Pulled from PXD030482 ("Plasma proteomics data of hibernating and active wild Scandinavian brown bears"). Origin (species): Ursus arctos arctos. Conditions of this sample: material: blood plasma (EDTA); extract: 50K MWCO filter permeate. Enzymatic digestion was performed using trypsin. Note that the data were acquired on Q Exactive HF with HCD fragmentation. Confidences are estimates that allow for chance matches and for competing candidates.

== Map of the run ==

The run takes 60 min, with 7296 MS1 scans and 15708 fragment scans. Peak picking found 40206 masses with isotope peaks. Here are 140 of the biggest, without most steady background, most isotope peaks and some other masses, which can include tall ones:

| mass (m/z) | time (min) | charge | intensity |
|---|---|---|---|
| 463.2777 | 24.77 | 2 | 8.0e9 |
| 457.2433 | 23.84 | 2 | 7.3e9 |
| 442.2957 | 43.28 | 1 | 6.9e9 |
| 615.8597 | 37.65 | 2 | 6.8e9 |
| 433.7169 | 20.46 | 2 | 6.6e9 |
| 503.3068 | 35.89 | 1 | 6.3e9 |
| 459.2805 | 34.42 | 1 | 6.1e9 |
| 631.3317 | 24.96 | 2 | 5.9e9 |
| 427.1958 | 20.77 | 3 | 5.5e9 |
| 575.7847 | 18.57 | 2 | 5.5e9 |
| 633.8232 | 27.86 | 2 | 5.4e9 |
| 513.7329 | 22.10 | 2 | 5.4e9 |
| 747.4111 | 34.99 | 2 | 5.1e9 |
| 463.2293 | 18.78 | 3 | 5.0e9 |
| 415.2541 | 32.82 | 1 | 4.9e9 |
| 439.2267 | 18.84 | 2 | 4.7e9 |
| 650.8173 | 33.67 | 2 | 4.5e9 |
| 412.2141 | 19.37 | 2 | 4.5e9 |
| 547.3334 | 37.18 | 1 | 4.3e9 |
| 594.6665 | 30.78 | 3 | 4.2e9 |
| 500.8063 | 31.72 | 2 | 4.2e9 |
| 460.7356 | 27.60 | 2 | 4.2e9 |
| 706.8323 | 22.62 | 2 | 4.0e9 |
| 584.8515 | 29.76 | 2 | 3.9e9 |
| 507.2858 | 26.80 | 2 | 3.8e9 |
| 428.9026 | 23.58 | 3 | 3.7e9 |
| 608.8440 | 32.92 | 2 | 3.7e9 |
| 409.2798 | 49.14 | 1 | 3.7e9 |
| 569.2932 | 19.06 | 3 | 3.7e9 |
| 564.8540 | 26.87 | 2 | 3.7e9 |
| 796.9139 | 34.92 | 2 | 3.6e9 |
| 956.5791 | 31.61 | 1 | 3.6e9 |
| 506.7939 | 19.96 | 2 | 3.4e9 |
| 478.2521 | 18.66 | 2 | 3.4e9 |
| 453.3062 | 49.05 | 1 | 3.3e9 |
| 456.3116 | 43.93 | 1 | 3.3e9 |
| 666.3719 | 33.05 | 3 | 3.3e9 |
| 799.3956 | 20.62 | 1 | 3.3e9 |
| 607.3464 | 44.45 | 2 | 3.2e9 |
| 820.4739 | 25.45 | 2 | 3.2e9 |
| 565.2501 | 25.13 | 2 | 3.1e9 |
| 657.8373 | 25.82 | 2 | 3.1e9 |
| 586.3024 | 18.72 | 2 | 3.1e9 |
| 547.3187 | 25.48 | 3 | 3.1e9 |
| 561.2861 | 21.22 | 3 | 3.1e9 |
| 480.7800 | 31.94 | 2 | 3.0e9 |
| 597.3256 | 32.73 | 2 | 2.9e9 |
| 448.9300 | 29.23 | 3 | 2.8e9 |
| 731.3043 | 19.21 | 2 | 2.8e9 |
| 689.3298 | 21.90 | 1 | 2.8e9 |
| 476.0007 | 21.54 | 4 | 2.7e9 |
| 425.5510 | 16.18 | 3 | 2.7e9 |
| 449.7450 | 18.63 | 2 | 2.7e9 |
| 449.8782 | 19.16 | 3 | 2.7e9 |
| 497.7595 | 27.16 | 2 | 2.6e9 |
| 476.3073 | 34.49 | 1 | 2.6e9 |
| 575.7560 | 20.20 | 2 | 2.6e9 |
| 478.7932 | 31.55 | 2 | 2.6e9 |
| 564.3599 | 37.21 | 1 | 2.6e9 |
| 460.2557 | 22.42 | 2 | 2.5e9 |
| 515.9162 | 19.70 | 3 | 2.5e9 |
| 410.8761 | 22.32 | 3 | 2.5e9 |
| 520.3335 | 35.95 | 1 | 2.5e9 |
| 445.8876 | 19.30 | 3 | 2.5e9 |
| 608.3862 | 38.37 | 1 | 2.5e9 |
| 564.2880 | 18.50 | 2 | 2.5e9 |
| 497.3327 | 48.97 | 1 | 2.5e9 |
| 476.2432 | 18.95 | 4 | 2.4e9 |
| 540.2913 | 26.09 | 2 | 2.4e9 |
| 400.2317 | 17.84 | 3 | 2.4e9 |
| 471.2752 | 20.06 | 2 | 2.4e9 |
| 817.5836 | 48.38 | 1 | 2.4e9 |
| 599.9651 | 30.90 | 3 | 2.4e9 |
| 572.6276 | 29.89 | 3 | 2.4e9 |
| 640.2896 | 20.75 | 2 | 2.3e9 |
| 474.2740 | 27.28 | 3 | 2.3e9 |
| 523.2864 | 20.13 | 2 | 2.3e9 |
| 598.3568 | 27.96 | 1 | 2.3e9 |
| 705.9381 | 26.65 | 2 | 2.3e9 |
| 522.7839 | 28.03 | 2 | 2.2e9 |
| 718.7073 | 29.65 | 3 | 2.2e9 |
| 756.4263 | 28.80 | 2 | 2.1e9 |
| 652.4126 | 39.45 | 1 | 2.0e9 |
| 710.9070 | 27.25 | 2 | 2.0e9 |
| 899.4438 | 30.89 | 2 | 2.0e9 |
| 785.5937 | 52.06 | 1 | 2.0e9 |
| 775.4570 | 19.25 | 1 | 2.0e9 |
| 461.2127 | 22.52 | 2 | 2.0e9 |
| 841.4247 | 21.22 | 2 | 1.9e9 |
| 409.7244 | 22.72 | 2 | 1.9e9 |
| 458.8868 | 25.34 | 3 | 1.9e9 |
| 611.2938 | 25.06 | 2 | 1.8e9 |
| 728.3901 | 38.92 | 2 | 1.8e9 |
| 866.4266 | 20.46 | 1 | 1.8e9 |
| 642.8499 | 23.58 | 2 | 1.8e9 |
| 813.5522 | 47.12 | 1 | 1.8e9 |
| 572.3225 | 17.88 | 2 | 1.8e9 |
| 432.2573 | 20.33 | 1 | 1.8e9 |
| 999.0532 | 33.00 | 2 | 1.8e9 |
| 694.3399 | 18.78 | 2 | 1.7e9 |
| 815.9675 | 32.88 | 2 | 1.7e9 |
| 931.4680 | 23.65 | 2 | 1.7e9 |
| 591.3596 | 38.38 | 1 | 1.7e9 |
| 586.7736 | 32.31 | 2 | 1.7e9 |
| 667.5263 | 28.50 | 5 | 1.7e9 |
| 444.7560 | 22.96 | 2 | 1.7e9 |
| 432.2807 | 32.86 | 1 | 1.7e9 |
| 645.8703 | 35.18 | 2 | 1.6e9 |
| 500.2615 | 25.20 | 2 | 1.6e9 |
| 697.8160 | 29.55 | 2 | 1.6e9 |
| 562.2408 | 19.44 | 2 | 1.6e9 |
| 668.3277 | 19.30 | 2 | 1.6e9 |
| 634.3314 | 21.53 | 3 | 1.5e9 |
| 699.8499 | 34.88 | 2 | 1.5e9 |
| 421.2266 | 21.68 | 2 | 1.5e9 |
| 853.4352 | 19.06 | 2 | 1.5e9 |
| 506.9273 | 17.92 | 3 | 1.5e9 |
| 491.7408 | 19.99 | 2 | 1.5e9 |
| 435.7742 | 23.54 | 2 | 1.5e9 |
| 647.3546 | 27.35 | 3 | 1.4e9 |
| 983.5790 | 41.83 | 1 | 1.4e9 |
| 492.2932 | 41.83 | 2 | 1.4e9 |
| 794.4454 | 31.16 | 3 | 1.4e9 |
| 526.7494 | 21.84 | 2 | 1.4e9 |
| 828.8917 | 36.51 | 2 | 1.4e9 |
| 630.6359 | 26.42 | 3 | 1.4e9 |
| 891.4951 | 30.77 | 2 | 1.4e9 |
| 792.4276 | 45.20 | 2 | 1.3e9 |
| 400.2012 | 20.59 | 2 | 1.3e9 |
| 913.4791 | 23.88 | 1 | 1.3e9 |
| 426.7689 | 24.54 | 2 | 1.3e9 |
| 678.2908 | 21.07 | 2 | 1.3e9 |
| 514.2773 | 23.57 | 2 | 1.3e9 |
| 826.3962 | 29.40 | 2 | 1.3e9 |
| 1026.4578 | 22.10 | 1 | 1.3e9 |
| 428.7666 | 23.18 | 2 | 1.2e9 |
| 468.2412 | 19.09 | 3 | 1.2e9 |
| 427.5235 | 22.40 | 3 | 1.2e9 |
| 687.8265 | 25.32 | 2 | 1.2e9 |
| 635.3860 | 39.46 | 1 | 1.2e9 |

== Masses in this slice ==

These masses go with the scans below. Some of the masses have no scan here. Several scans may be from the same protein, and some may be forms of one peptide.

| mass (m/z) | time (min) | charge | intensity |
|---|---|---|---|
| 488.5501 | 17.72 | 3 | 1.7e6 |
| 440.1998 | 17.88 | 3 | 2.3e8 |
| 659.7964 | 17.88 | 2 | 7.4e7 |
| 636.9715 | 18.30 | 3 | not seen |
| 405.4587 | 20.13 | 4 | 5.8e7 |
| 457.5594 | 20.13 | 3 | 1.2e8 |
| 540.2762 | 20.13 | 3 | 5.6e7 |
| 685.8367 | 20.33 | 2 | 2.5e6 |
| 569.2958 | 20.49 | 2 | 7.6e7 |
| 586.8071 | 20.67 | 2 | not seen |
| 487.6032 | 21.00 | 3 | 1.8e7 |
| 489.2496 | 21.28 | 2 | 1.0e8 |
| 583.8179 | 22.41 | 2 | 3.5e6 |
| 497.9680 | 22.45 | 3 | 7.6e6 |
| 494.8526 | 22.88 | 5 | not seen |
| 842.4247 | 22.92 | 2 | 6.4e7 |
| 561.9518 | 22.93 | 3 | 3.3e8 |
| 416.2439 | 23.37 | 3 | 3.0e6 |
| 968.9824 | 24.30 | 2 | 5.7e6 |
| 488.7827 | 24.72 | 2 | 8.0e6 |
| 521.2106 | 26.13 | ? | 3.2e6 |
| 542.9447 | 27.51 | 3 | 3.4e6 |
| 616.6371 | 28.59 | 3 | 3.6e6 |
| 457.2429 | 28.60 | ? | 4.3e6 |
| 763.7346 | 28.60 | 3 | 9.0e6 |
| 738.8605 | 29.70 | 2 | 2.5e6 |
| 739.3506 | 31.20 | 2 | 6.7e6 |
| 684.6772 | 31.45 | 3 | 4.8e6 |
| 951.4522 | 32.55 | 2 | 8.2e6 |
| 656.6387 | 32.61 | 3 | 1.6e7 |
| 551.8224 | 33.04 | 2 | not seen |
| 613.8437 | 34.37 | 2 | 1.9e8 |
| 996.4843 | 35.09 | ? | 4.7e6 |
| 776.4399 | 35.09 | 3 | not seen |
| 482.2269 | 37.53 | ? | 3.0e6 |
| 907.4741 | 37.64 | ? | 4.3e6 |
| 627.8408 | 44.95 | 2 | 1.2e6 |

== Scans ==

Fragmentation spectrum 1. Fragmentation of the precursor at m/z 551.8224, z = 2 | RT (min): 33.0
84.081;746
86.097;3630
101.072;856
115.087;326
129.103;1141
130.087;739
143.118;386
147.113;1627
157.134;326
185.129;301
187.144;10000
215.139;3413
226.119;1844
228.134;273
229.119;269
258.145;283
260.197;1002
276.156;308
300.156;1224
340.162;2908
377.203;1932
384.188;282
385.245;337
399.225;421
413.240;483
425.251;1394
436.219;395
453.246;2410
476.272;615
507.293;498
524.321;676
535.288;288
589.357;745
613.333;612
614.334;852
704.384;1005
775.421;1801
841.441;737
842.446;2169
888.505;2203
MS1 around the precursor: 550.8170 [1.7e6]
Assignment: TLLADLVTEK, near certain, 99%
Assignments: 187.144 is a2, 86.097 is immonium L/I, 215.139 is b2, 888.505 is y8, 377.203 is y3, 775.421 is y7, 147.113 is y1, 300.156 is internal LAD, 129.103 is y1-H2O, 704.384 is y6, 84.081 is immonium K-NH3, 589.357 is y5, 130.087 is y1-NH3, 476.272 is y4, 413.240 is internal LLAD, 399.225 is internal ADLV, 157.134 is internal LA-CO, 276.156 is y2, 185.129 is internal LA, 258.145 is y2-H2O, 229.119 is internal DL

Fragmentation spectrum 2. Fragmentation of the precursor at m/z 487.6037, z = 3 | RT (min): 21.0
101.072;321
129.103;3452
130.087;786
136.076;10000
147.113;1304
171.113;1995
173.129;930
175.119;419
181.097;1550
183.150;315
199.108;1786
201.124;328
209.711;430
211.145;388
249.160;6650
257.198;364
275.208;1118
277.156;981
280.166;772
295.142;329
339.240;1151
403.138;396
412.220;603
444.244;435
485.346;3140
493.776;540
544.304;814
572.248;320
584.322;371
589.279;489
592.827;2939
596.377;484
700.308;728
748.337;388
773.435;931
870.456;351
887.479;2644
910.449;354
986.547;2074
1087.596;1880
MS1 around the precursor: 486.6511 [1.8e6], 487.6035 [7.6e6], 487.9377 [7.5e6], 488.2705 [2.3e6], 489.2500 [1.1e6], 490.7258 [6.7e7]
Assignment: IYPTVNC(cam)QPLKK, near certain, 99%
Assignments: 136.076 is immonium Y, 249.160 is a2, 129.103 is y1-H2O, 485.346 is y4, 592.827 is y10^2, 887.479 is y7, 986.547 is y8, 171.113 is internal PT-CO, 1087.596 is y9, 199.108 is internal PT, 181.097 is internal PT-H2O, 147.113 is y1, 339.240 is internal PLK, 275.208 is y2, 277.156 is b2, 773.435 is y6, 173.129 is internal TV-CO, 544.304 is y9^2, 130.087 is y1-NH3, 700.308 is internal PTVNC(cam)Q, 412.220 is internal PTVN, 493.776 is y8^2, 596.377 is y5-NH3, 444.244 is y7^2, 403.138 is internal NC(cam)Q, 211.145 is internal PL, 257.198 is y2-H2O, 870.456 is y7-NH3, 201.124 is internal TV, 101.072 is immonium Q, 572.248 is internal PTVNC(cam), 183.150 is internal PL-CO

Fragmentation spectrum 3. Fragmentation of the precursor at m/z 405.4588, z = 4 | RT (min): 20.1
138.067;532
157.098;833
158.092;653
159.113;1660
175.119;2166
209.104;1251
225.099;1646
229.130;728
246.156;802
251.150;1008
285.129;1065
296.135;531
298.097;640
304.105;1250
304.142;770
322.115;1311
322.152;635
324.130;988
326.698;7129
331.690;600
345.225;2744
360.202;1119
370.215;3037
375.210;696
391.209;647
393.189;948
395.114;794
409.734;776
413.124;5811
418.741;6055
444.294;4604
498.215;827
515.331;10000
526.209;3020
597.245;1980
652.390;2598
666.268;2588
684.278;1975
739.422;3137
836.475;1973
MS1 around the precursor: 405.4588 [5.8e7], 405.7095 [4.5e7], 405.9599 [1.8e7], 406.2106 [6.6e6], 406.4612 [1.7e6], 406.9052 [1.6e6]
Assignment: DC(cam)HLASVPSHAVVAR, near certain, 99%
Assignments: 515.331 is y5, 326.698 is y6^2, 418.741 is y8^2, 413.124 is b3, 444.294 is y4, 739.422 is y7, 370.215 is y7^2, 526.209 is b4, 345.225 is y3, 652.390 is y6, 666.268 is b6-H2O, 175.119 is y1, 597.245 is b5, 684.278 is b6, 836.475 is y8, 225.099 is internal SH, 209.104 is internal HA, 251.150 is internal HL, 393.189 is internal PSHA, 498.215 is a4, 246.156 is y2, 395.114 is b3-H2O, 409.734 is y8-H2O^2, 304.142 is internal PSH-H2O, 229.130 is y2-NH3, 158.092 is y1-NH3, 298.097 is internal C(cam)H, 322.152 is internal PSH, 296.135 is internal SHA

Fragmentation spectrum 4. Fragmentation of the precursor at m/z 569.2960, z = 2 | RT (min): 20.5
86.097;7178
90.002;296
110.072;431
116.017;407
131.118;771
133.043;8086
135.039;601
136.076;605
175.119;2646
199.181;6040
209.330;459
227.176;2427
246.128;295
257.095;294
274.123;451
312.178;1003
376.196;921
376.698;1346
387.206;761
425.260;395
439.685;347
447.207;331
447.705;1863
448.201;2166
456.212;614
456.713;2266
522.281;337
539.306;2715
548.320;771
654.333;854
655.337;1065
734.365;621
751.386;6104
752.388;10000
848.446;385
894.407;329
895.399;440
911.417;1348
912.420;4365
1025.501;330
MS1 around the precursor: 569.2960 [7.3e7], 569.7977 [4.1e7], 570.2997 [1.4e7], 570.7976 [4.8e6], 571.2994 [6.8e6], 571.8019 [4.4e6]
Assignment: LLC(cam)PDNLHR, near certain, 99%
Assignments: 133.043 is immonium C(cam), 86.097 is immonium L/I, 751.386 is y6, 199.181 is a2, 539.306 is y4, 175.119 is y1, 227.176 is b2, 911.417 is y7, 312.178 is y2, 376.196 is y6^2, 654.333 is y5, 387.206 is b3, 734.365 is y6-NH3, 456.212 is y7^2, 274.123 is internal LC(cam), 110.072 is immonium H, 425.260 is y3, 522.281 is y4-NH3, 447.207 is y7-H2O^2, 246.128 is internal LC(cam)-CO

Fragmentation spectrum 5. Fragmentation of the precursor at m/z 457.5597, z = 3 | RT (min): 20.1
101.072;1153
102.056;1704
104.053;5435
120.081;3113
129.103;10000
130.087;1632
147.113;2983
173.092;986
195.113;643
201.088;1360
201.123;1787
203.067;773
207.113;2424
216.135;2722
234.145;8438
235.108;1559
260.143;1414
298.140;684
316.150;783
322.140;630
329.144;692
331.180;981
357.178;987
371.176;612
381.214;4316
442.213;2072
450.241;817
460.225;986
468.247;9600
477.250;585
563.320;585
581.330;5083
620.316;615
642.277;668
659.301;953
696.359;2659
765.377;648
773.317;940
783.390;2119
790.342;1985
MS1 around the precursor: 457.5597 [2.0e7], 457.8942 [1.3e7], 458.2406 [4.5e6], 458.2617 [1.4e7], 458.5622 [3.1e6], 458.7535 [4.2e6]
Assignment: MKAEQSDLSFSK, near certain, 99%
Assignments: 129.103 is y1-H2O, 468.247 is y4, 234.145 is y2, 104.053 is immonium M, 581.330 is y5, 381.214 is y3, 120.081 is immonium F, 147.113 is y1, 216.135 is y2-H2O, 696.359 is y6, 207.113 is internal SF-CO, 783.390 is y7, 442.213 is b4-H2O, 790.342 is b7, 201.123 is internal LS, 102.056 is immonium E, 130.087 is y1-NH3, 235.108 is internal SF, 260.143 is b2, 201.088 is internal AE, 101.072 is immonium Q, 173.092 is internal AE-CO, 460.225 is b4, 331.180 is b3, 773.317 is b7-NH3, 450.241 is y4-H2O, 316.150 is internal SDL, 203.067 is internal SD, 329.144 is internal AEQ, 298.140 is internal SDL-H2O, 765.377 is y7-H2O, 322.140 is internal SFS, 620.316 is y11^2, 563.320 is y5-H2O

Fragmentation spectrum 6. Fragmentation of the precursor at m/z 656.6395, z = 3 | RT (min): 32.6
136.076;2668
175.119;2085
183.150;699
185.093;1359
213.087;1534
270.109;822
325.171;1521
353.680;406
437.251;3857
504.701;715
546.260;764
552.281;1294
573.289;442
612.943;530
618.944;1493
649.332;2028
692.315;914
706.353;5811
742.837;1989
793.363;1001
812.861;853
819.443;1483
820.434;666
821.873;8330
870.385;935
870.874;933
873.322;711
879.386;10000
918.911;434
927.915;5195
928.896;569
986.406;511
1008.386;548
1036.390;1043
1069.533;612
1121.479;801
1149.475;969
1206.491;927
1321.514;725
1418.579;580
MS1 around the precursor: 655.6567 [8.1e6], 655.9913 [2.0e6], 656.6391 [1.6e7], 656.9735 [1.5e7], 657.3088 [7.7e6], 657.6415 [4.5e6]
Assignment: LPDGTTYESYLGPDYVR with a sodium ion in place of a proton (+21.982 Da); the site is not settled, very likely, 90%
Assignments: 879.386 is y15^2, 821.873 is y14^2, 706.353 is y6, 927.915 is y16^2, 437.251 is y3, 136.076 is immonium Y, 175.119 is y1, 649.332 is y5, 742.837 is y12^2, 213.087 is internal PD, 325.171 is y5^2, 618.944 is y16^3, 819.443 is y7, 185.093 is internal PD-CO, 552.281 is y4, 793.363 is y13^2, 1149.475 is b10, 870.385 is y15-H2O^2, 870.874 is y15-NH3^2, 692.315 is y11^2, 812.861 is y14-H2O^2, 270.109 is internal PDG, 1121.479 is a10, 183.150 is a2, 1069.533 is y9, 986.406 is b9, 918.911 is y16-H2O^2, 353.680 is y6^2

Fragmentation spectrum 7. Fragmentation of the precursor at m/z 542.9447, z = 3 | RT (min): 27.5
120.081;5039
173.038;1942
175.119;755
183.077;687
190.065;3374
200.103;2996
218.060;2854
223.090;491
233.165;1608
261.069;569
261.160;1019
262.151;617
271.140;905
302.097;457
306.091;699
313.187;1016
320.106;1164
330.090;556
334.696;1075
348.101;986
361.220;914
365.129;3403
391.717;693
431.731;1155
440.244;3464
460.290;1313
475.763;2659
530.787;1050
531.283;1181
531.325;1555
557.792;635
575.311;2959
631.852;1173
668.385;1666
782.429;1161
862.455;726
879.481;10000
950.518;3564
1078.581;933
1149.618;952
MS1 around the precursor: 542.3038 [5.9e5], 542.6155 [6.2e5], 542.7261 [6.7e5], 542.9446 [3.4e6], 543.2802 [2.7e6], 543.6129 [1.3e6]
Assignment: NCFLAQAPNHAVVSR, near certain, 99%
Assignments: 879.481 is y8, 120.081 is immonium F, 950.518 is y9, 440.244 is y8^2, 365.129 is b3, 190.065 is a2, 200.103 is internal AQ, 575.311 is y11^2, 218.060 is b2, 475.763 is y9^2, 668.385 is y6, 233.165 is internal FL-CO, 531.325 is y5, 460.290 is y4, 531.283 is y10-NH3^2, 631.852 is y12^2, 782.429 is y7, 431.731 is y8-NH3^2, 334.696 is y6^2, 530.787 is y10-H2O^2, 261.160 is internal FL, 313.187 is internal LAQ, 348.101 is b3-NH3, 1149.618 is y11, 1078.581 is y10, 361.220 is y3, 271.140 is internal AQA, 175.119 is y1, 862.455 is y8-NH3, 391.717 is y7^2, 262.151 is y2

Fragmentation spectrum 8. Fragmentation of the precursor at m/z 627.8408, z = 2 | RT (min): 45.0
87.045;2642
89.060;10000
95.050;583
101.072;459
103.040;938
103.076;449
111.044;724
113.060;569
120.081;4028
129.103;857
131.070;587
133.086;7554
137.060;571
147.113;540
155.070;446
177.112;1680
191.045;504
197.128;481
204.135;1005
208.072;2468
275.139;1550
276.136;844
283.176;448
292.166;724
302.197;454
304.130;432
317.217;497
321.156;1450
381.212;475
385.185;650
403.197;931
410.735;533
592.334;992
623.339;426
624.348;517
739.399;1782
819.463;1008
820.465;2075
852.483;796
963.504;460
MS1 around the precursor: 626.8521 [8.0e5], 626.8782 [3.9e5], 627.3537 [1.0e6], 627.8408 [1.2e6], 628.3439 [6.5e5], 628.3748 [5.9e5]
Assignment: (fo)-VFQLFSSTLGK, likely, 80%
Assignments: 120.081 is immonium F, 739.399 is y7, 275.139 is b2, 204.135 is y2, 592.334 is y6, 403.197 is b3, 129.103 is y1-H2O, 852.483 is y8, 385.185 is b3-H2O, 147.113 is y1, 317.217 is y3, 963.504 is y9-NH3, 101.072 is immonium Q

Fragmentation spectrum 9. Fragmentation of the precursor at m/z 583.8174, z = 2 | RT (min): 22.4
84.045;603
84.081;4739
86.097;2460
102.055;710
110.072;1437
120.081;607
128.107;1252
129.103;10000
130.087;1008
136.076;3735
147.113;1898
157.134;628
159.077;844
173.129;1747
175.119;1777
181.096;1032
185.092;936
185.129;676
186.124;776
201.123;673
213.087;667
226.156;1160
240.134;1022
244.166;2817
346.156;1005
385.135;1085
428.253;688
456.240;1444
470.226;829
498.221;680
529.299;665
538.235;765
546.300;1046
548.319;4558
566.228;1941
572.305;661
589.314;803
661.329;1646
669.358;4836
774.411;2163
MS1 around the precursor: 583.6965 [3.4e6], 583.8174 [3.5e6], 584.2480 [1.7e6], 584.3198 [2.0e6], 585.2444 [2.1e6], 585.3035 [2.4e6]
Assignment: ALAHLDLSGNR, near certain, 99%
Assignments: 86.097 is immonium L/I, 774.411 is y7, 175.119 is y1, 661.329 is y6, 456.240 is y8^2, 110.072 is immonium H, 546.300 is y5, 185.129 is b2, 157.134 is a2

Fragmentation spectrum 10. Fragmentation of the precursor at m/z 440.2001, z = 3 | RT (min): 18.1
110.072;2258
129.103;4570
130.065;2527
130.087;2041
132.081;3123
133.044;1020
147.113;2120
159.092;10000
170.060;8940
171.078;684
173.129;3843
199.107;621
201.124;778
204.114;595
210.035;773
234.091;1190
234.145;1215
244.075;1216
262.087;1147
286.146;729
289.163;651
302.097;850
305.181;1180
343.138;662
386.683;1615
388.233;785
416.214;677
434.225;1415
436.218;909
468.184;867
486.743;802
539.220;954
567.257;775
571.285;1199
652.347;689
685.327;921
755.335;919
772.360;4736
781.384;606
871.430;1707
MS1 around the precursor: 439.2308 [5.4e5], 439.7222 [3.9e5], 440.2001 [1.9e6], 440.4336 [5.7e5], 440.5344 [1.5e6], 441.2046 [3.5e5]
Assignment: WC(cam)TVSNHEASK, near certain, 99%
Assignments: 159.092 is immonium W, 772.360 is y7, 129.103 is y1-H2O, 173.129 is internal TV-CO, 110.072 is immonium H, 147.113 is y1, 130.087 is y1-NH3, 871.430 is y8, 386.683 is y7^2, 434.225 is y4, 244.075 is internal C(cam)T-H2O, 234.145 is y2, 571.285 is y5, 234.091 is internal C(cam)T-CO, 305.181 is y3, 262.087 is internal C(cam)T, 133.044 is immonium C(cam), 685.327 is y6, 755.335 is y7-NH3, 436.218 is y8^2, 468.184 is internal SNHE, 486.743 is y9^2, 201.124 is internal TV, 286.146 is y5^2, 416.214 is y4-H2O

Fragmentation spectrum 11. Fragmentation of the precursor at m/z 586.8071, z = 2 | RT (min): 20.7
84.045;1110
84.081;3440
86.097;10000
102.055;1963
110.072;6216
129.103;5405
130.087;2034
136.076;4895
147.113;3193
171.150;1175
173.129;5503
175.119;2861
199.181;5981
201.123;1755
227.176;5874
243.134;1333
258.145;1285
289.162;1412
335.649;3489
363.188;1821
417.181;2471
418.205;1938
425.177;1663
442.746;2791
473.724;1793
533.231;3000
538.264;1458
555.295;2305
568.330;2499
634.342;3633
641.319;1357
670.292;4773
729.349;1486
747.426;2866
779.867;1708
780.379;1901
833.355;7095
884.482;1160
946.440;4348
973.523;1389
Assignment: LLIYHDENR, likely, 75%
Assignments: 86.097 is immonium L/I, 833.355 is y6, 110.072 is immonium H, 199.181 is a2, 227.176 is b2, 136.076 is immonium Y, 670.292 is y5, 946.440 is y7, 335.649 is y5^2, 533.231 is y4, 175.119 is y1, 417.181 is y6^2, 102.055 is immonium E, 418.205 is y3, 473.724 is y7^2, 289.162 is y2, 84.045 is immonium E-H2O

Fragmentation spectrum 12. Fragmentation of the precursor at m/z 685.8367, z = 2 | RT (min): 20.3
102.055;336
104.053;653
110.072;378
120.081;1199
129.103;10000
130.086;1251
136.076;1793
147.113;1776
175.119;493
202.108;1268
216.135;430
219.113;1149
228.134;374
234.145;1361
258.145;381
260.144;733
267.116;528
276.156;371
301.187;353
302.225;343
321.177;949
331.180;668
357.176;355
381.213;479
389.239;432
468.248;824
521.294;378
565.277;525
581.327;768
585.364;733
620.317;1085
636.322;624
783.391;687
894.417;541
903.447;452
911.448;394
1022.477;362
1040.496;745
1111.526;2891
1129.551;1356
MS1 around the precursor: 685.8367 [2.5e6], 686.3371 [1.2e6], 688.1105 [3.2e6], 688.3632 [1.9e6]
Same neutral mass as scan 5, in a different charge state and at about the same time. The peaks in common include that scan's b3, y1, y2, y3, y4, y5, y7 and y11^2.
Assignment: MKAEQSDLSFSK, near certain, 99%
Assignments: 129.103 is y1-H2O, 1111.526 is y10, 147.113 is y1, 234.145 is y2, 130.086 is y1-NH3, 120.081 is immonium F, 620.317 is y11^2, 468.248 is y4, 581.327 is y5, 1040.496 is y9, 260.144 is b2, 783.391 is y7, 331.180 is b3, 104.053 is immonium M, 894.417 is y8-NH3, 381.213 is y3, 216.135 is y2-H2O, 911.448 is y8, 1022.477 is y9-H2O, 102.055 is immonium E

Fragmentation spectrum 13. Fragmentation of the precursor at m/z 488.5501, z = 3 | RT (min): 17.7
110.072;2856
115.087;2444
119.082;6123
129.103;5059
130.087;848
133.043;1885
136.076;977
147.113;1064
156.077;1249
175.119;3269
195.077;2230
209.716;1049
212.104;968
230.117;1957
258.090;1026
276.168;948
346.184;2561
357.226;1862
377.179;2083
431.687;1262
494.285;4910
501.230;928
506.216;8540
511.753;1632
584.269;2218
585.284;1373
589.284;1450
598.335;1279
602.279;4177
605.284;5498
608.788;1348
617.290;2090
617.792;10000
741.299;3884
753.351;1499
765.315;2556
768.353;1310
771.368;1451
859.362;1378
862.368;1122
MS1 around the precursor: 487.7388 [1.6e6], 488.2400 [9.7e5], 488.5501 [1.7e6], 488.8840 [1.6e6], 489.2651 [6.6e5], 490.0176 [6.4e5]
Assignment: KNEETPC(cam)VC(cam)GNR, near certain, 99%
Assignments: 506.216 is y4, 605.284 is y5, 602.279 is b5, 175.119 is y1, 346.184 is y3, 765.315 is y6, 584.269 is b5-H2O, 133.043 is immonium C(cam), 859.362 is b7, 431.687 is y7^2, 862.368 is y7, 501.230 is b4

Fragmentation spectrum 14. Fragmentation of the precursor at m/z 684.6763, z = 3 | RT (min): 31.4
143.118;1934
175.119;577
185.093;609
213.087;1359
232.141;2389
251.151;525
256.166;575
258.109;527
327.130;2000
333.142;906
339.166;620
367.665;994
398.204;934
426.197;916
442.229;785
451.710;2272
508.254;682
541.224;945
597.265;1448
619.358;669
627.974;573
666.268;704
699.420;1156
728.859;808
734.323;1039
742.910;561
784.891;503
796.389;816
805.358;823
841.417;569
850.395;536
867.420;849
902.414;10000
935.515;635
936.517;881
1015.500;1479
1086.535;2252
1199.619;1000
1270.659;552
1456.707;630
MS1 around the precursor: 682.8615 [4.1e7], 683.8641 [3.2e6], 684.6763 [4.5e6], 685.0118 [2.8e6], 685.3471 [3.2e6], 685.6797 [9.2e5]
Assignment: GIPDNVDAALALPAHSYN(deam)GR, near certain, 98%
Assignments: 902.414 is y8, 232.141 is y2, 451.710 is y8^2, 1086.535 is y10, 327.130 is internal PDN, 143.118 is a2, 1015.500 is y9, 597.265 is y5, 213.087 is internal PD, 734.323 is y6, 1199.619 is y11, 367.665 is y6^2, 541.224 is internal PDNVD, 426.197 is internal PDNV, 805.358 is y7, 728.859 is y14^2, 508.254 is y9^2, 185.093 is internal PD-CO, 175.119 is y1, 256.166 is internal AAL, 627.974 is y18^3, 1270.659 is y12, 258.109 is internal DAA

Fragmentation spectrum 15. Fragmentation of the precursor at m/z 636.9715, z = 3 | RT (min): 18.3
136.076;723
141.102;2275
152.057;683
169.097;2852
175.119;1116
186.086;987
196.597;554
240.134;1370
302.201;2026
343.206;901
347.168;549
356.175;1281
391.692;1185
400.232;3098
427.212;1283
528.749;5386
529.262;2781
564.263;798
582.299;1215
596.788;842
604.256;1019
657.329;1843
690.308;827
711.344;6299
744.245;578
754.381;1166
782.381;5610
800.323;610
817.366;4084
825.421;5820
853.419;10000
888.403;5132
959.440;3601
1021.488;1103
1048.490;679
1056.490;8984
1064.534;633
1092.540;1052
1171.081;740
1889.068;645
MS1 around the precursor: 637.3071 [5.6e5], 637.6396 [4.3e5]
Assignment: RPAAGEEAAPAAC(cam)QEGPAR, near certain, 99%
Assignments: 853.419 is b9, 1056.490 is y10, 711.344 is b7, 825.421 is a9, 782.381 is b8, 528.749 is y10^2, 888.403 is y8, 817.366 is y7, 959.440 is y9, 400.232 is y4, 169.097 is internal PA, 141.102 is internal PA-CO, 657.329 is y6, 240.134 is internal PAA, 427.212 is b9^2, 356.175 is b7^2, 582.299 is b6, 391.692 is b8^2, 754.381 is a8, 175.119 is y1, 1092.540 is b12, 343.206 is y3, 564.263 is y11^2, 800.323 is y7-NH3, 347.168 is b7-H2O^2

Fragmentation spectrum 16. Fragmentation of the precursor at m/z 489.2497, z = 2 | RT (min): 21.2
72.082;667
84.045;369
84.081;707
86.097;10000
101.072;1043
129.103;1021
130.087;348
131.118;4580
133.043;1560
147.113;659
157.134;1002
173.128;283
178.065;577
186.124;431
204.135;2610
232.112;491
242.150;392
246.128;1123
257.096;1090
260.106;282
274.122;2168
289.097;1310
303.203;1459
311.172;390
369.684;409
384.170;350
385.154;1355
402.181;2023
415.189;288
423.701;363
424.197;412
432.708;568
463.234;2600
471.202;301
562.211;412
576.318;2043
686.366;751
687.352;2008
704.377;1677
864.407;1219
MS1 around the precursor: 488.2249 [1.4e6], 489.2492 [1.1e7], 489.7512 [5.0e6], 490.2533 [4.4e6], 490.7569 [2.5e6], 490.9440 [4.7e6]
Assignment: LC(cam)QLC(cam)VGK, near certain, 99%
Assignments: 86.097 is immonium L/I, 204.135 is y2, 463.234 is y4, 274.122 is b2, 576.318 is y5, 402.181 is b3, 687.352 is y6-NH3, 704.377 is y6, 133.043 is immonium C(cam), 303.203 is y3, 385.154 is b3-NH3, 289.097 is internal C(cam)Q, 864.407 is y7, 246.128 is a2, 101.072 is immonium Q, 129.103 is y1-H2O, 84.081 is immonium K-NH3, 72.082 is immonium V, 147.113 is y1, 432.708 is y7^2, 232.112 is internal C(cam)V-CO, 186.124 is y2-H2O, 424.197 is y7-NH3^2, 562.211 is internal C(cam)QLC(cam), 242.150 is internal QL, 84.045 is immonium Q-NH3, 384.170 is b3-H2O, 130.087 is y1-NH3, 260.106 is internal C(cam)V

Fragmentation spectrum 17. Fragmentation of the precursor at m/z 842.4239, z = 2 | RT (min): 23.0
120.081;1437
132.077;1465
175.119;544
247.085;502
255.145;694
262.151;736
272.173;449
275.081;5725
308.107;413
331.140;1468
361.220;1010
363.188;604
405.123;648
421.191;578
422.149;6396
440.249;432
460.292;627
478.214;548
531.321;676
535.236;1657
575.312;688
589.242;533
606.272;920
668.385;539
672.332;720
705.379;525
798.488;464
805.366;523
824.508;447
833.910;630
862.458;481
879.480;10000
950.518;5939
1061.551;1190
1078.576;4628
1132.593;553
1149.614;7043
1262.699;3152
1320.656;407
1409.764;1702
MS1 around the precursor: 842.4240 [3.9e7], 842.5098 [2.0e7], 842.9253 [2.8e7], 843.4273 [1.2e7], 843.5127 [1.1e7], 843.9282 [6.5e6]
Relative to scan 7, this peptide measures about 57.02 Da heavier. Recurring here: that scan's y4, y5, y6, y8, y9, y10, y11 and y11^2. Moved by the same mass: that scan's b2 to 275.081, b3 to 422.149.
Assignment: NC(cam)FLAQAPNHAVVSR, near certain, 99%
Assignments: 879.480 is y8, 1149.614 is y11, 422.149 is b3, 950.518 is y9, 275.081 is b2, 1078.576 is y10, 1262.699 is y12, 1409.764 is y13, 535.236 is b4, 120.081 is immonium F, 1061.551 is y10-NH3, 361.220 is y3, 606.272 is b5, 262.151 is y2, 575.312 is y11^2, 531.321 is y5, 405.123 is b3-NH3, 833.910 is parent-NH3^2, 460.292 is y4, 421.191 is internal C(cam)FL, 1132.593 is y11-NH3, 175.119 is y1, 668.385 is y6, 589.242 is b5-NH3, 805.366 is b7, 247.085 is a2, 862.458 is y8-NH3, 308.107 is internal C(cam)F

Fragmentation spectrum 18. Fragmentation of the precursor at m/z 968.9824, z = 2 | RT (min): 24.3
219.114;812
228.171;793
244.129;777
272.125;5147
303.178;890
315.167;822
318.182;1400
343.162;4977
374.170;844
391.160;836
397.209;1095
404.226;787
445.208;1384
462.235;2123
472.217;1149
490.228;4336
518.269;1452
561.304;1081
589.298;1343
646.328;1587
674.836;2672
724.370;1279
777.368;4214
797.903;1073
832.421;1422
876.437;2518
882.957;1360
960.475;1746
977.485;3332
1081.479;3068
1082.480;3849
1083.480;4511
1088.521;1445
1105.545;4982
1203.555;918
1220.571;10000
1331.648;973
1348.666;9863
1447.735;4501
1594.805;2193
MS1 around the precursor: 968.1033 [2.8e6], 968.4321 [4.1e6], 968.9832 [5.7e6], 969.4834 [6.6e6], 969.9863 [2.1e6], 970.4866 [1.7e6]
Assignment: GDVAFVKDQTVMQNTAGR, near certain, 99%
Assignments: 1220.571 is y11, 1348.666 is y12, 272.125 is b3, 1105.545 is y10, 343.162 is b4, 1447.735 is y13, 490.228 is b5, 777.368 is y7, 977.485 is y9, 674.836 is y12^2, 876.437 is y8, 1594.805 is y14, 462.235 is a5, 960.475 is b9, 646.328 is y6, 518.269 is y5, 1088.521 is y10-NH3, 832.421 is b8, 318.182 is internal VAF, 882.957 is y16^2, 589.298 is b6, 724.370 is y13^2, 472.217 is b5-H2O, 561.304 is a6, 797.903 is y14^2, 1331.648 is y12-NH3, 1203.555 is y11-NH3, 303.178 is y3, 315.167 is a4, 219.114 is internal AF, 228.171 is internal VK, 404.226 is y4, 244.129 is a3

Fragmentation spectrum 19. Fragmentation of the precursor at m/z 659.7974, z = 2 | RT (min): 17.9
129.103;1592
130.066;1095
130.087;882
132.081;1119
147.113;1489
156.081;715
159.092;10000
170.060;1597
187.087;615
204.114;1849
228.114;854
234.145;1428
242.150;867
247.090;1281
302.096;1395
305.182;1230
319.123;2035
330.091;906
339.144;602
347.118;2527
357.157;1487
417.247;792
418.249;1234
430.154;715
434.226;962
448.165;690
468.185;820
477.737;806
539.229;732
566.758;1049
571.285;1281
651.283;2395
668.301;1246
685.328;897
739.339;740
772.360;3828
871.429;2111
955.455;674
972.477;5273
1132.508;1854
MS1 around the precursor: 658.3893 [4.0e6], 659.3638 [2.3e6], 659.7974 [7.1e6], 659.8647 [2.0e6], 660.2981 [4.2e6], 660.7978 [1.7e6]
The same neutral mass as scan 10, in a different charge state and at about the same time. Recurring here: scan 10's y1, y2, y3, y4, y5, y6, y7 and y8.
Assignment: WC(cam)TVSNHEASK, near certain, 99%
Assignments: 159.092 is immonium W, 972.477 is y9, 772.360 is y7, 347.118 is b2, 651.283 is parent-NH3^2, 871.429 is y8, 319.123 is a2, 1132.508 is y10, 129.103 is y1-H2O, 147.113 is y1, 234.145 is y2, 571.285 is y5, 668.301 is y6-NH3, 305.182 is y3, 566.758 is y10^2, 434.226 is y4, 685.328 is y6, 130.087 is y1-NH3, 468.185 is internal SNHE, 477.737 is y9-H2O^2, 430.154 is b3-H2O, 448.165 is b3, 955.455 is y9-NH3, 339.144 is internal SNH

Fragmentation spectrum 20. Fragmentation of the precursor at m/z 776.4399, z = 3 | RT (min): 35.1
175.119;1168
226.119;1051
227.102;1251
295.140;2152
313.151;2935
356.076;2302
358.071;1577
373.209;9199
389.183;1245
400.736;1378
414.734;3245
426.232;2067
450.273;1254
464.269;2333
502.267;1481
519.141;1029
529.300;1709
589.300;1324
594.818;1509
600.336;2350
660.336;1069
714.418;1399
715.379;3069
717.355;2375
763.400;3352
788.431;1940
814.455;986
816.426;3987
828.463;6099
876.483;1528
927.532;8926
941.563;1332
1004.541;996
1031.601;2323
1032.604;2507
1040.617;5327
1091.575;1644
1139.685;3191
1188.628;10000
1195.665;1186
Assignment: TPKPQYLVLVPSQLYAGVPEK, near certain, 99%
Assignments: 1188.628 is y11, 373.209 is y3, 927.532 is b8, 828.463 is b7, 1040.617 is b9, 763.400 is y7, 414.734 is b7^2, 1139.685 is b10, 715.379 is b6, 313.151 is internal PSQ, 600.336 is y6, 464.269 is b8^2, 295.140 is internal PSQ-H2O, 529.300 is y5, 1091.575 is y10, 876.483 is y8, 594.818 is y11^2, 502.267 is internal PQYL, 714.418 is internal PQYLVL, 589.300 is internal PSQLY, 227.102 is internal PE, 389.183 is internal PQY, 660.336 is internal PSQLYA, 226.119 is internal PQ, 1004.541 is y9

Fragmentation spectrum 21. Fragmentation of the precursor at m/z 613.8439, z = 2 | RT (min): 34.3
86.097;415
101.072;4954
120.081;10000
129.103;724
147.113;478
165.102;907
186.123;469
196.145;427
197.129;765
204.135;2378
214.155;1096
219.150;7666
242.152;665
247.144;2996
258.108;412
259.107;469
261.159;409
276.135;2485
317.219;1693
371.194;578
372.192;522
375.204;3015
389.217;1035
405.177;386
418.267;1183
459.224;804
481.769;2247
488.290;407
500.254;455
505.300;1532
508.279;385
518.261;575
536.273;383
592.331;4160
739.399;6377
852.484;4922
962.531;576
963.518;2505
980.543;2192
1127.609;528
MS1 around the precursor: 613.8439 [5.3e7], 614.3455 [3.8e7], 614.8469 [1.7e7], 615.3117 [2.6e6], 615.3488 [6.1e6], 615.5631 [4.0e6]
Assignment: VFQLFSSTLGK, near certain, 99%
Assignments: 120.081 is immonium F, 219.150 is a2, 739.399 is y7, 101.072 is immonium Q, 852.484 is y8, 592.331 is y6, 375.204 is b3, 247.144 is b2, 963.518 is y9-NH3, 276.135 is internal FQ, 204.135 is y2, 481.769 is y9-H2O^2, 980.543 is y9, 317.219 is y3, 505.300 is y5, 418.267 is y4, 214.155 is internal QL-CO, 389.217 is internal FQL, 129.103 is y1-H2O, 242.152 is internal QL, 962.531 is y9-H2O, 1127.609 is y10, 147.113 is y1, 186.123 is y2-H2O, 86.097 is immonium L/I, 261.159 is internal LF, 488.290 is b4

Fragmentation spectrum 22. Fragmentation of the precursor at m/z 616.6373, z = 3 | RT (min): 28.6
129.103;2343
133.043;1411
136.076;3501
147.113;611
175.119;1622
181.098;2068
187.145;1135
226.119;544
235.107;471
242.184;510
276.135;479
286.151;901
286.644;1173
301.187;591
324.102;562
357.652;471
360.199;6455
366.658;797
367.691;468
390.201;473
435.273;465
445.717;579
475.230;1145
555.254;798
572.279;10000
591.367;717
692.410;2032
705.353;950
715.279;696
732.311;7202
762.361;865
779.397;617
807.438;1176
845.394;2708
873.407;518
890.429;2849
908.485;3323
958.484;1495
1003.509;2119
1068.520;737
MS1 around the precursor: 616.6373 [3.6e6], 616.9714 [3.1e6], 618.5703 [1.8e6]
Assignment: LKEEDFQLLC(cam)PDGQR, near certain, 98%
Assignments: 572.279 is y5, 732.311 is y6, 360.199 is y3, 890.429 is b7, 845.394 is y7, 1003.509 is b8, 175.119 is y1, 958.484 is y8, 133.043 is immonium C(cam), 286.644 is y5^2, 475.230 is y4, 286.151 is y2-NH3, 762.361 is b6, 555.254 is y5-NH3, 366.658 is y6^2, 1068.520 is y9-H2O, 715.279 is y6-NH3, 445.717 is b7^2, 873.407 is b7-NH3, 242.184 is b2, 276.135 is internal FQ, 357.652 is y6-H2O^2

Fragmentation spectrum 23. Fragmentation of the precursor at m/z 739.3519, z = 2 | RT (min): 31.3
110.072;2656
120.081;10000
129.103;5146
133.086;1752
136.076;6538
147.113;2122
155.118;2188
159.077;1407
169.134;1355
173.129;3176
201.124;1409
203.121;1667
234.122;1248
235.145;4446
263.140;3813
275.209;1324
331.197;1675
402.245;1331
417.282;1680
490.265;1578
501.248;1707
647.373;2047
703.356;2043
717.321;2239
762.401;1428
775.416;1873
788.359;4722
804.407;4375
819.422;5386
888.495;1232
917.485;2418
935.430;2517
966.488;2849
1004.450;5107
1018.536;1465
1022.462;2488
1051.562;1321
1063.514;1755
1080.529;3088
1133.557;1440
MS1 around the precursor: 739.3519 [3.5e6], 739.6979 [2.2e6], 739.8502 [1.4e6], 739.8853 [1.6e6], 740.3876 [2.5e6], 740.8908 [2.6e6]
Assignment: ASADDTLTWN(deam)NLR, very likely, 85%
Assignments: 804.407 is y6, 917.485 is y7, 703.356 is y5, 501.248 is y8-NH3^2, 1018.536 is y8, 1133.557 is y9, 159.077 is b2, 402.245 is y3

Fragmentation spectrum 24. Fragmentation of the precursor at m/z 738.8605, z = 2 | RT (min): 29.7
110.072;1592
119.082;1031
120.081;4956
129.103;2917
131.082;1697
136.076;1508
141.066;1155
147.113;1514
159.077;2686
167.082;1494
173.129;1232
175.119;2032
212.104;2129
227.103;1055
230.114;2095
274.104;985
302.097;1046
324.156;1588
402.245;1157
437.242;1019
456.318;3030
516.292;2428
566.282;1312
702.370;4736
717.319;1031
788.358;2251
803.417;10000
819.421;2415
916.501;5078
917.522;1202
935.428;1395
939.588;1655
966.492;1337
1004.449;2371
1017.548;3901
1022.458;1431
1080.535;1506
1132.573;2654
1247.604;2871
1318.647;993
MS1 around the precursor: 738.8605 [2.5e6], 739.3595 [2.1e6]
Compared with scan 23, this peptide measures about 0.98 Da lighter. The peaks in common include scan 23's b2 and y3. Shifted by that mass: scan 23's y5 to 702.370, y6 to 803.417, y7 to 916.501, y8 to 1017.548, y9 to 1132.573.
Assignment: ASADDTLTWNNLR, near certain, 99%
Assignments: 803.417 is y6, 916.501 is y7, 702.370 is y5, 1017.548 is y8, 1247.604 is y10, 159.077 is b2, 1132.573 is y9, 516.292 is y4, 212.104 is b3-H2O, 230.114 is b3, 175.119 is y1, 131.082 is a2, 402.245 is y3, 141.066 is b2-H2O, 302.097 is internal ADD, 1318.647 is y11, 274.104 is internal SAD
Looks chimeric with: SLYHSEAFSINFGDTEAAKK [z=3] - 147.113 is y1, 717.319 is b6, 788.358 is b7, 819.421 is y8, 935.428 is b8, 966.492 is y9, 1022.458 is b9, 1080.535 is y10

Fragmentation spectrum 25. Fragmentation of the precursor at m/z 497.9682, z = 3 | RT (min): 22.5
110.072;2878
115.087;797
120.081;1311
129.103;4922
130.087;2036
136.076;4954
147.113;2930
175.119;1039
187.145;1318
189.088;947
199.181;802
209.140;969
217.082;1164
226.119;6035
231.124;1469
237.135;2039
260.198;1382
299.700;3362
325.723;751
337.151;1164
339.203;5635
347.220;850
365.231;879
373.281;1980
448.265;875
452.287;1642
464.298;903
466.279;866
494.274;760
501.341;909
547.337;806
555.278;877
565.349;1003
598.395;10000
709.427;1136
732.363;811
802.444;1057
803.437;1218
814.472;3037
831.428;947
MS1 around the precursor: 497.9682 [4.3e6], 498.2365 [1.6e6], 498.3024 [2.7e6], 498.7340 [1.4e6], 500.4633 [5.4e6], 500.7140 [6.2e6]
Assignment: VKHVTLSEPQIIK, near certain, 99%
Assignments: 598.395 is y5, 226.119 is internal PQ, 339.203 is internal PQI, 129.103 is y1-H2O, 299.700 is y5^2, 814.472 is y7, 147.113 is y1, 110.072 is immonium H, 237.135 is internal HV, 130.087 is y1-NH3, 373.281 is y3, 452.287 is internal PQII, 260.198 is y2, 187.145 is y3^2, 217.082 is internal SE, 709.427 is y6-H2O, 565.349 is b5, 209.140 is internal HV-CO, 189.088 is internal SE-CO, 501.341 is y4, 464.298 is b4, 365.231 is b3, 466.279 is internal KHVT, 347.220 is b3-H2O, 547.337 is b5-H2O

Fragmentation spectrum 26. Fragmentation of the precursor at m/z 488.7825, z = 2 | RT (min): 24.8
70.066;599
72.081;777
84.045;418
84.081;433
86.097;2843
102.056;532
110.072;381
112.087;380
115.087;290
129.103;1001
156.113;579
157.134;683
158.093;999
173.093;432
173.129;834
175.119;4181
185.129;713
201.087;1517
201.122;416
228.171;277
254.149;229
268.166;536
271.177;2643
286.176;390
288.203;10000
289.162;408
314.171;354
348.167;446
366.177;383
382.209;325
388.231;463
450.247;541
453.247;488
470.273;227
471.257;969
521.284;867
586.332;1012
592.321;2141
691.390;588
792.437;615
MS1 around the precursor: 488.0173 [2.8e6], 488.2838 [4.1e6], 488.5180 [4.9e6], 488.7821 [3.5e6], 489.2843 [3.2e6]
Assignment: LATVAAGAFR, near certain, 99%
Assignments: 175.119 is y1, 86.097 is immonium L/I, 592.321 is y6, 158.093 is y1-NH3, 521.284 is y5, 72.081 is immonium V, 185.129 is b2, 157.134 is a2, 792.437 is y8, 691.390 is y7, 450.247 is y4, 268.166 is b3-H2O, 286.176 is b3, 112.087 is immonium R-NH3

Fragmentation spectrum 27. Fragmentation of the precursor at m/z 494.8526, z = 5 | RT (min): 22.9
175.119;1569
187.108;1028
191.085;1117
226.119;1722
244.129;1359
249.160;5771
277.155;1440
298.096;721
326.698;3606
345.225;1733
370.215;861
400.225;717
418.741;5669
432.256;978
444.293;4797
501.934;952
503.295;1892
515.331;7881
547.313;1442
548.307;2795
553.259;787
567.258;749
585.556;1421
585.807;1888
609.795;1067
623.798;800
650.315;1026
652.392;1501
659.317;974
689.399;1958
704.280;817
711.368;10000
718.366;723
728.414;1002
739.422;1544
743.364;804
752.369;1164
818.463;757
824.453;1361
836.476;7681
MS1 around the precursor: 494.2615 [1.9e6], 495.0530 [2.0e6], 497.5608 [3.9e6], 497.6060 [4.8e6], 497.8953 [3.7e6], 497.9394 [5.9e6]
Compared with scan 3, this peptide measures about 851.42 Da heavier. The peaks in common include scan 3's y4, y5, y6, y6^2, y7, y7^2, y8 and y8^2.
Assignment: MSVDKYKDC(cam)HLASVPSHAVVAR, very likely, 90%
Assignments: 515.331 is y5, 836.476 is y8, 418.741 is y8^2, 444.293 is y4, 326.698 is y6^2, 345.225 is y3, 175.119 is y1, 739.422 is y7, 652.392 is y6, 547.313 is y11^2, 244.129 is internal DK, 191.085 is a2, 187.108 is internal SV, 501.934 is y14^3, 370.215 is y7^2, 818.463 is y8-H2O, 718.366 is y19^3, 298.096 is internal C(cam)H

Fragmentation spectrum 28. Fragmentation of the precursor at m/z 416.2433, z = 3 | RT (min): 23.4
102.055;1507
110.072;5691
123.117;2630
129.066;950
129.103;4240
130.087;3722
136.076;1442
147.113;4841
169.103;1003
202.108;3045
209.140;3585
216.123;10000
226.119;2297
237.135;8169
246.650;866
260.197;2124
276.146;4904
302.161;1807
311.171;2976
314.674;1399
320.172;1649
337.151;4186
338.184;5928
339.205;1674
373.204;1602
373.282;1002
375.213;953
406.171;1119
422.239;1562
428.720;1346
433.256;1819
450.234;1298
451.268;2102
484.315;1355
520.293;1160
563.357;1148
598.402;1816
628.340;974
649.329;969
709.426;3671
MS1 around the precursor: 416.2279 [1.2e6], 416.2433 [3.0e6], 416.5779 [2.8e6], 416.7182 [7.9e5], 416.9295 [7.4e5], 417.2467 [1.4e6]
Against scan 25, this peptide measures about 245.17 Da lighter. The peaks in common include that scan's y1, y2 and y3.
Assignment: HVTLS(-h2o)EPQIIK, likely, 65%; else HVTLSE(-h2o)PQIIK, long shot, 15%; else HVT(-h2o)LSEPQIIK, long shot, 5%
Assignments, assuming the first: 237.135 is b2, 338.184 is b3, 110.072 is immonium H, 147.113 is y1, 129.103 is y1-H2O, 130.087 is y1-NH3, 709.426 is y6-H2O, 209.140 is a2, 226.119 is internal PQ, 260.197 is y2, 451.268 is b4, 433.256 is b4-H2O, 339.205 is internal PQI, 320.172 is b3-H2O, 102.055 is immonium E, 484.315 is y4-NH3, 428.720 is b8-H2O^2, 520.293 is b5, 373.282 is y3, 649.329 is b6

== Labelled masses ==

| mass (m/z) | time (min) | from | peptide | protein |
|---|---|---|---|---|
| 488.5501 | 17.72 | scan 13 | KNEETPC(cam)VC(cam)GNR | Pregnancy zone protein-like (A0A8M1H324) |
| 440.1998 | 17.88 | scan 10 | WC(cam)TVSNHEASK | Serotransferrin (A0A452RUE7) |
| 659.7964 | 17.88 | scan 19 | WC(cam)TVSNHEASK | Serotransferrin (A0A452RUE7) |
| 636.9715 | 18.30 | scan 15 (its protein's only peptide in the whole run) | RPAAGEEAAPAAC(cam)QEGPAR | AKAP12 (rests on one peptide) |
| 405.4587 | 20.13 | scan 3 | DC(cam)HLASVPSHAVVAR | Serotransferrin (A0A452RUE7) |
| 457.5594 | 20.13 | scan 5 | MKAEQSDLSFSK | B2M |
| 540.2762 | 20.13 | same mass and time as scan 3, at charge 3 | DC(cam)HLASVPSHAVVAR | Serotransferrin (A0A452RUE7) |
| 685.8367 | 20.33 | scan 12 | MKAEQSDLSFSK | B2M |
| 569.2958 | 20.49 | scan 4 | LLC(cam)PDNLHR | Serotransferrin (A0A452RUE7) |
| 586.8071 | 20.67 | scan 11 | LLIYHDENR (uncertain) | - |
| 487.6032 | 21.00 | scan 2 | IYPTVNC(cam)QPLKK | KNG1 |
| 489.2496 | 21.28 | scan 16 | LC(cam)QLC(cam)VGK | Serotransferrin (A0A452RUE7) |
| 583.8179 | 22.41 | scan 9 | ALAHLDLSGNR | LRG1 |
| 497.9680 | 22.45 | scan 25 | VKHVTLSEPQIIK | B2M |
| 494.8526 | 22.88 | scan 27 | MSVDKYKDC(cam)HLASVPSHAVVAR | Serotransferrin (A0A452RUE7) |
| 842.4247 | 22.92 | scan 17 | NC(cam)FLAQAPNHAVVSR | Serotransferrin (A0A452RUE7) |
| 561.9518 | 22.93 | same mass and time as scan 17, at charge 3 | NC(cam)FLAQAPNHAVVSR | Serotransferrin (A0A452RUE7) |
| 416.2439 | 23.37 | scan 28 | HVTLS(-h2o)EPQIIK (site uncertain) | B2M |
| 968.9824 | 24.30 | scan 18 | GDVAFVKDQTVMQNTAGR | Serotransferrin (A0A452RUE7) |
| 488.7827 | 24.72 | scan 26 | LATVAAGAFR | LRG1 |
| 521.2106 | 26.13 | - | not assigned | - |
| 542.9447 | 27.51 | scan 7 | NCFLAQAPNHAVVSR | Serotransferrin (A0A452RUE7) |
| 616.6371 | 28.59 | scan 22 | LKEEDFQLLC(cam)PDGQR | a variant or close relative of Serotransferrin (A0A452RUE7) |
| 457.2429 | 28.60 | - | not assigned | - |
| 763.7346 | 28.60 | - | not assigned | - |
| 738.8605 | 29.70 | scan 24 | ASADDTLTWNNLR | Serotransferrin (A0A452RUE7) |
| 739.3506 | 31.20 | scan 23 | ASADDTLTWN(deam)NLR | Serotransferrin (A0A452RUE7) |
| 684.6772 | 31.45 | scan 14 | GIPDNVDAALALPAHSYN(deam)GR | VTN |
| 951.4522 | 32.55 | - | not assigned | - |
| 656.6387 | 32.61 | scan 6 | LPDGTTYESYLGPDYVR with a sodium ion in place of a proton (+21.982 Da) (unlocalised) | Serotransferrin (A0A452RUE7) |
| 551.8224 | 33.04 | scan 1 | TLLADLVTEK | Pregnancy zone protein-like (A0A8M1H324) |
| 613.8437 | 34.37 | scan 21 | VFQLFSSTLGK | Serotransferrin (A0A452RUE7) |
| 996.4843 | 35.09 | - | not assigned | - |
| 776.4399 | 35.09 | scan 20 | TPKPQYLVLVPSQLYAGVPEK | Pregnancy zone protein-like (A0A8M1H324) |
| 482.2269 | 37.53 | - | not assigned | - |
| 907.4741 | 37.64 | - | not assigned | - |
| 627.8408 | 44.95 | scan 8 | (fo)-VFQLFSSTLGK (uncertain) | Serotransferrin (A0A452RUE7), if the peptide is right |

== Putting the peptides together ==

- Scans 1, 13 and 20: 3 peptides of Pregnancy zone protein-like (LOC103669182, A0A8M1H324, Ursus maritimus). These scans cover residues 25-45, 71-80 and 843-854 of its 1478 residues.
- Scans 3, 4, 6, 7, 10, 16, 17, 18, 19, 21, 22, 23, 24 and 27: 11 peptides of Serotransferrin (TF, A0A452RUE7, Ursus americanus) or of its close relatives. Scan 8 may belong here too.
- Scans 5, 12, 25 and 28: 3 peptides of Beta-2-microglobulin (B2M, A0A452RW07, Ursus americanus). These scans cover residues 66-77 and 101-113 of its 118 residues.
- Scans 9 and 26: 2 peptides of Leucine rich alpha-2-glycoprotein 1 (LRG1, A0A452RY42, Ursus americanus). These scans cover residues 172-182 and 255-264 of its 354 residues.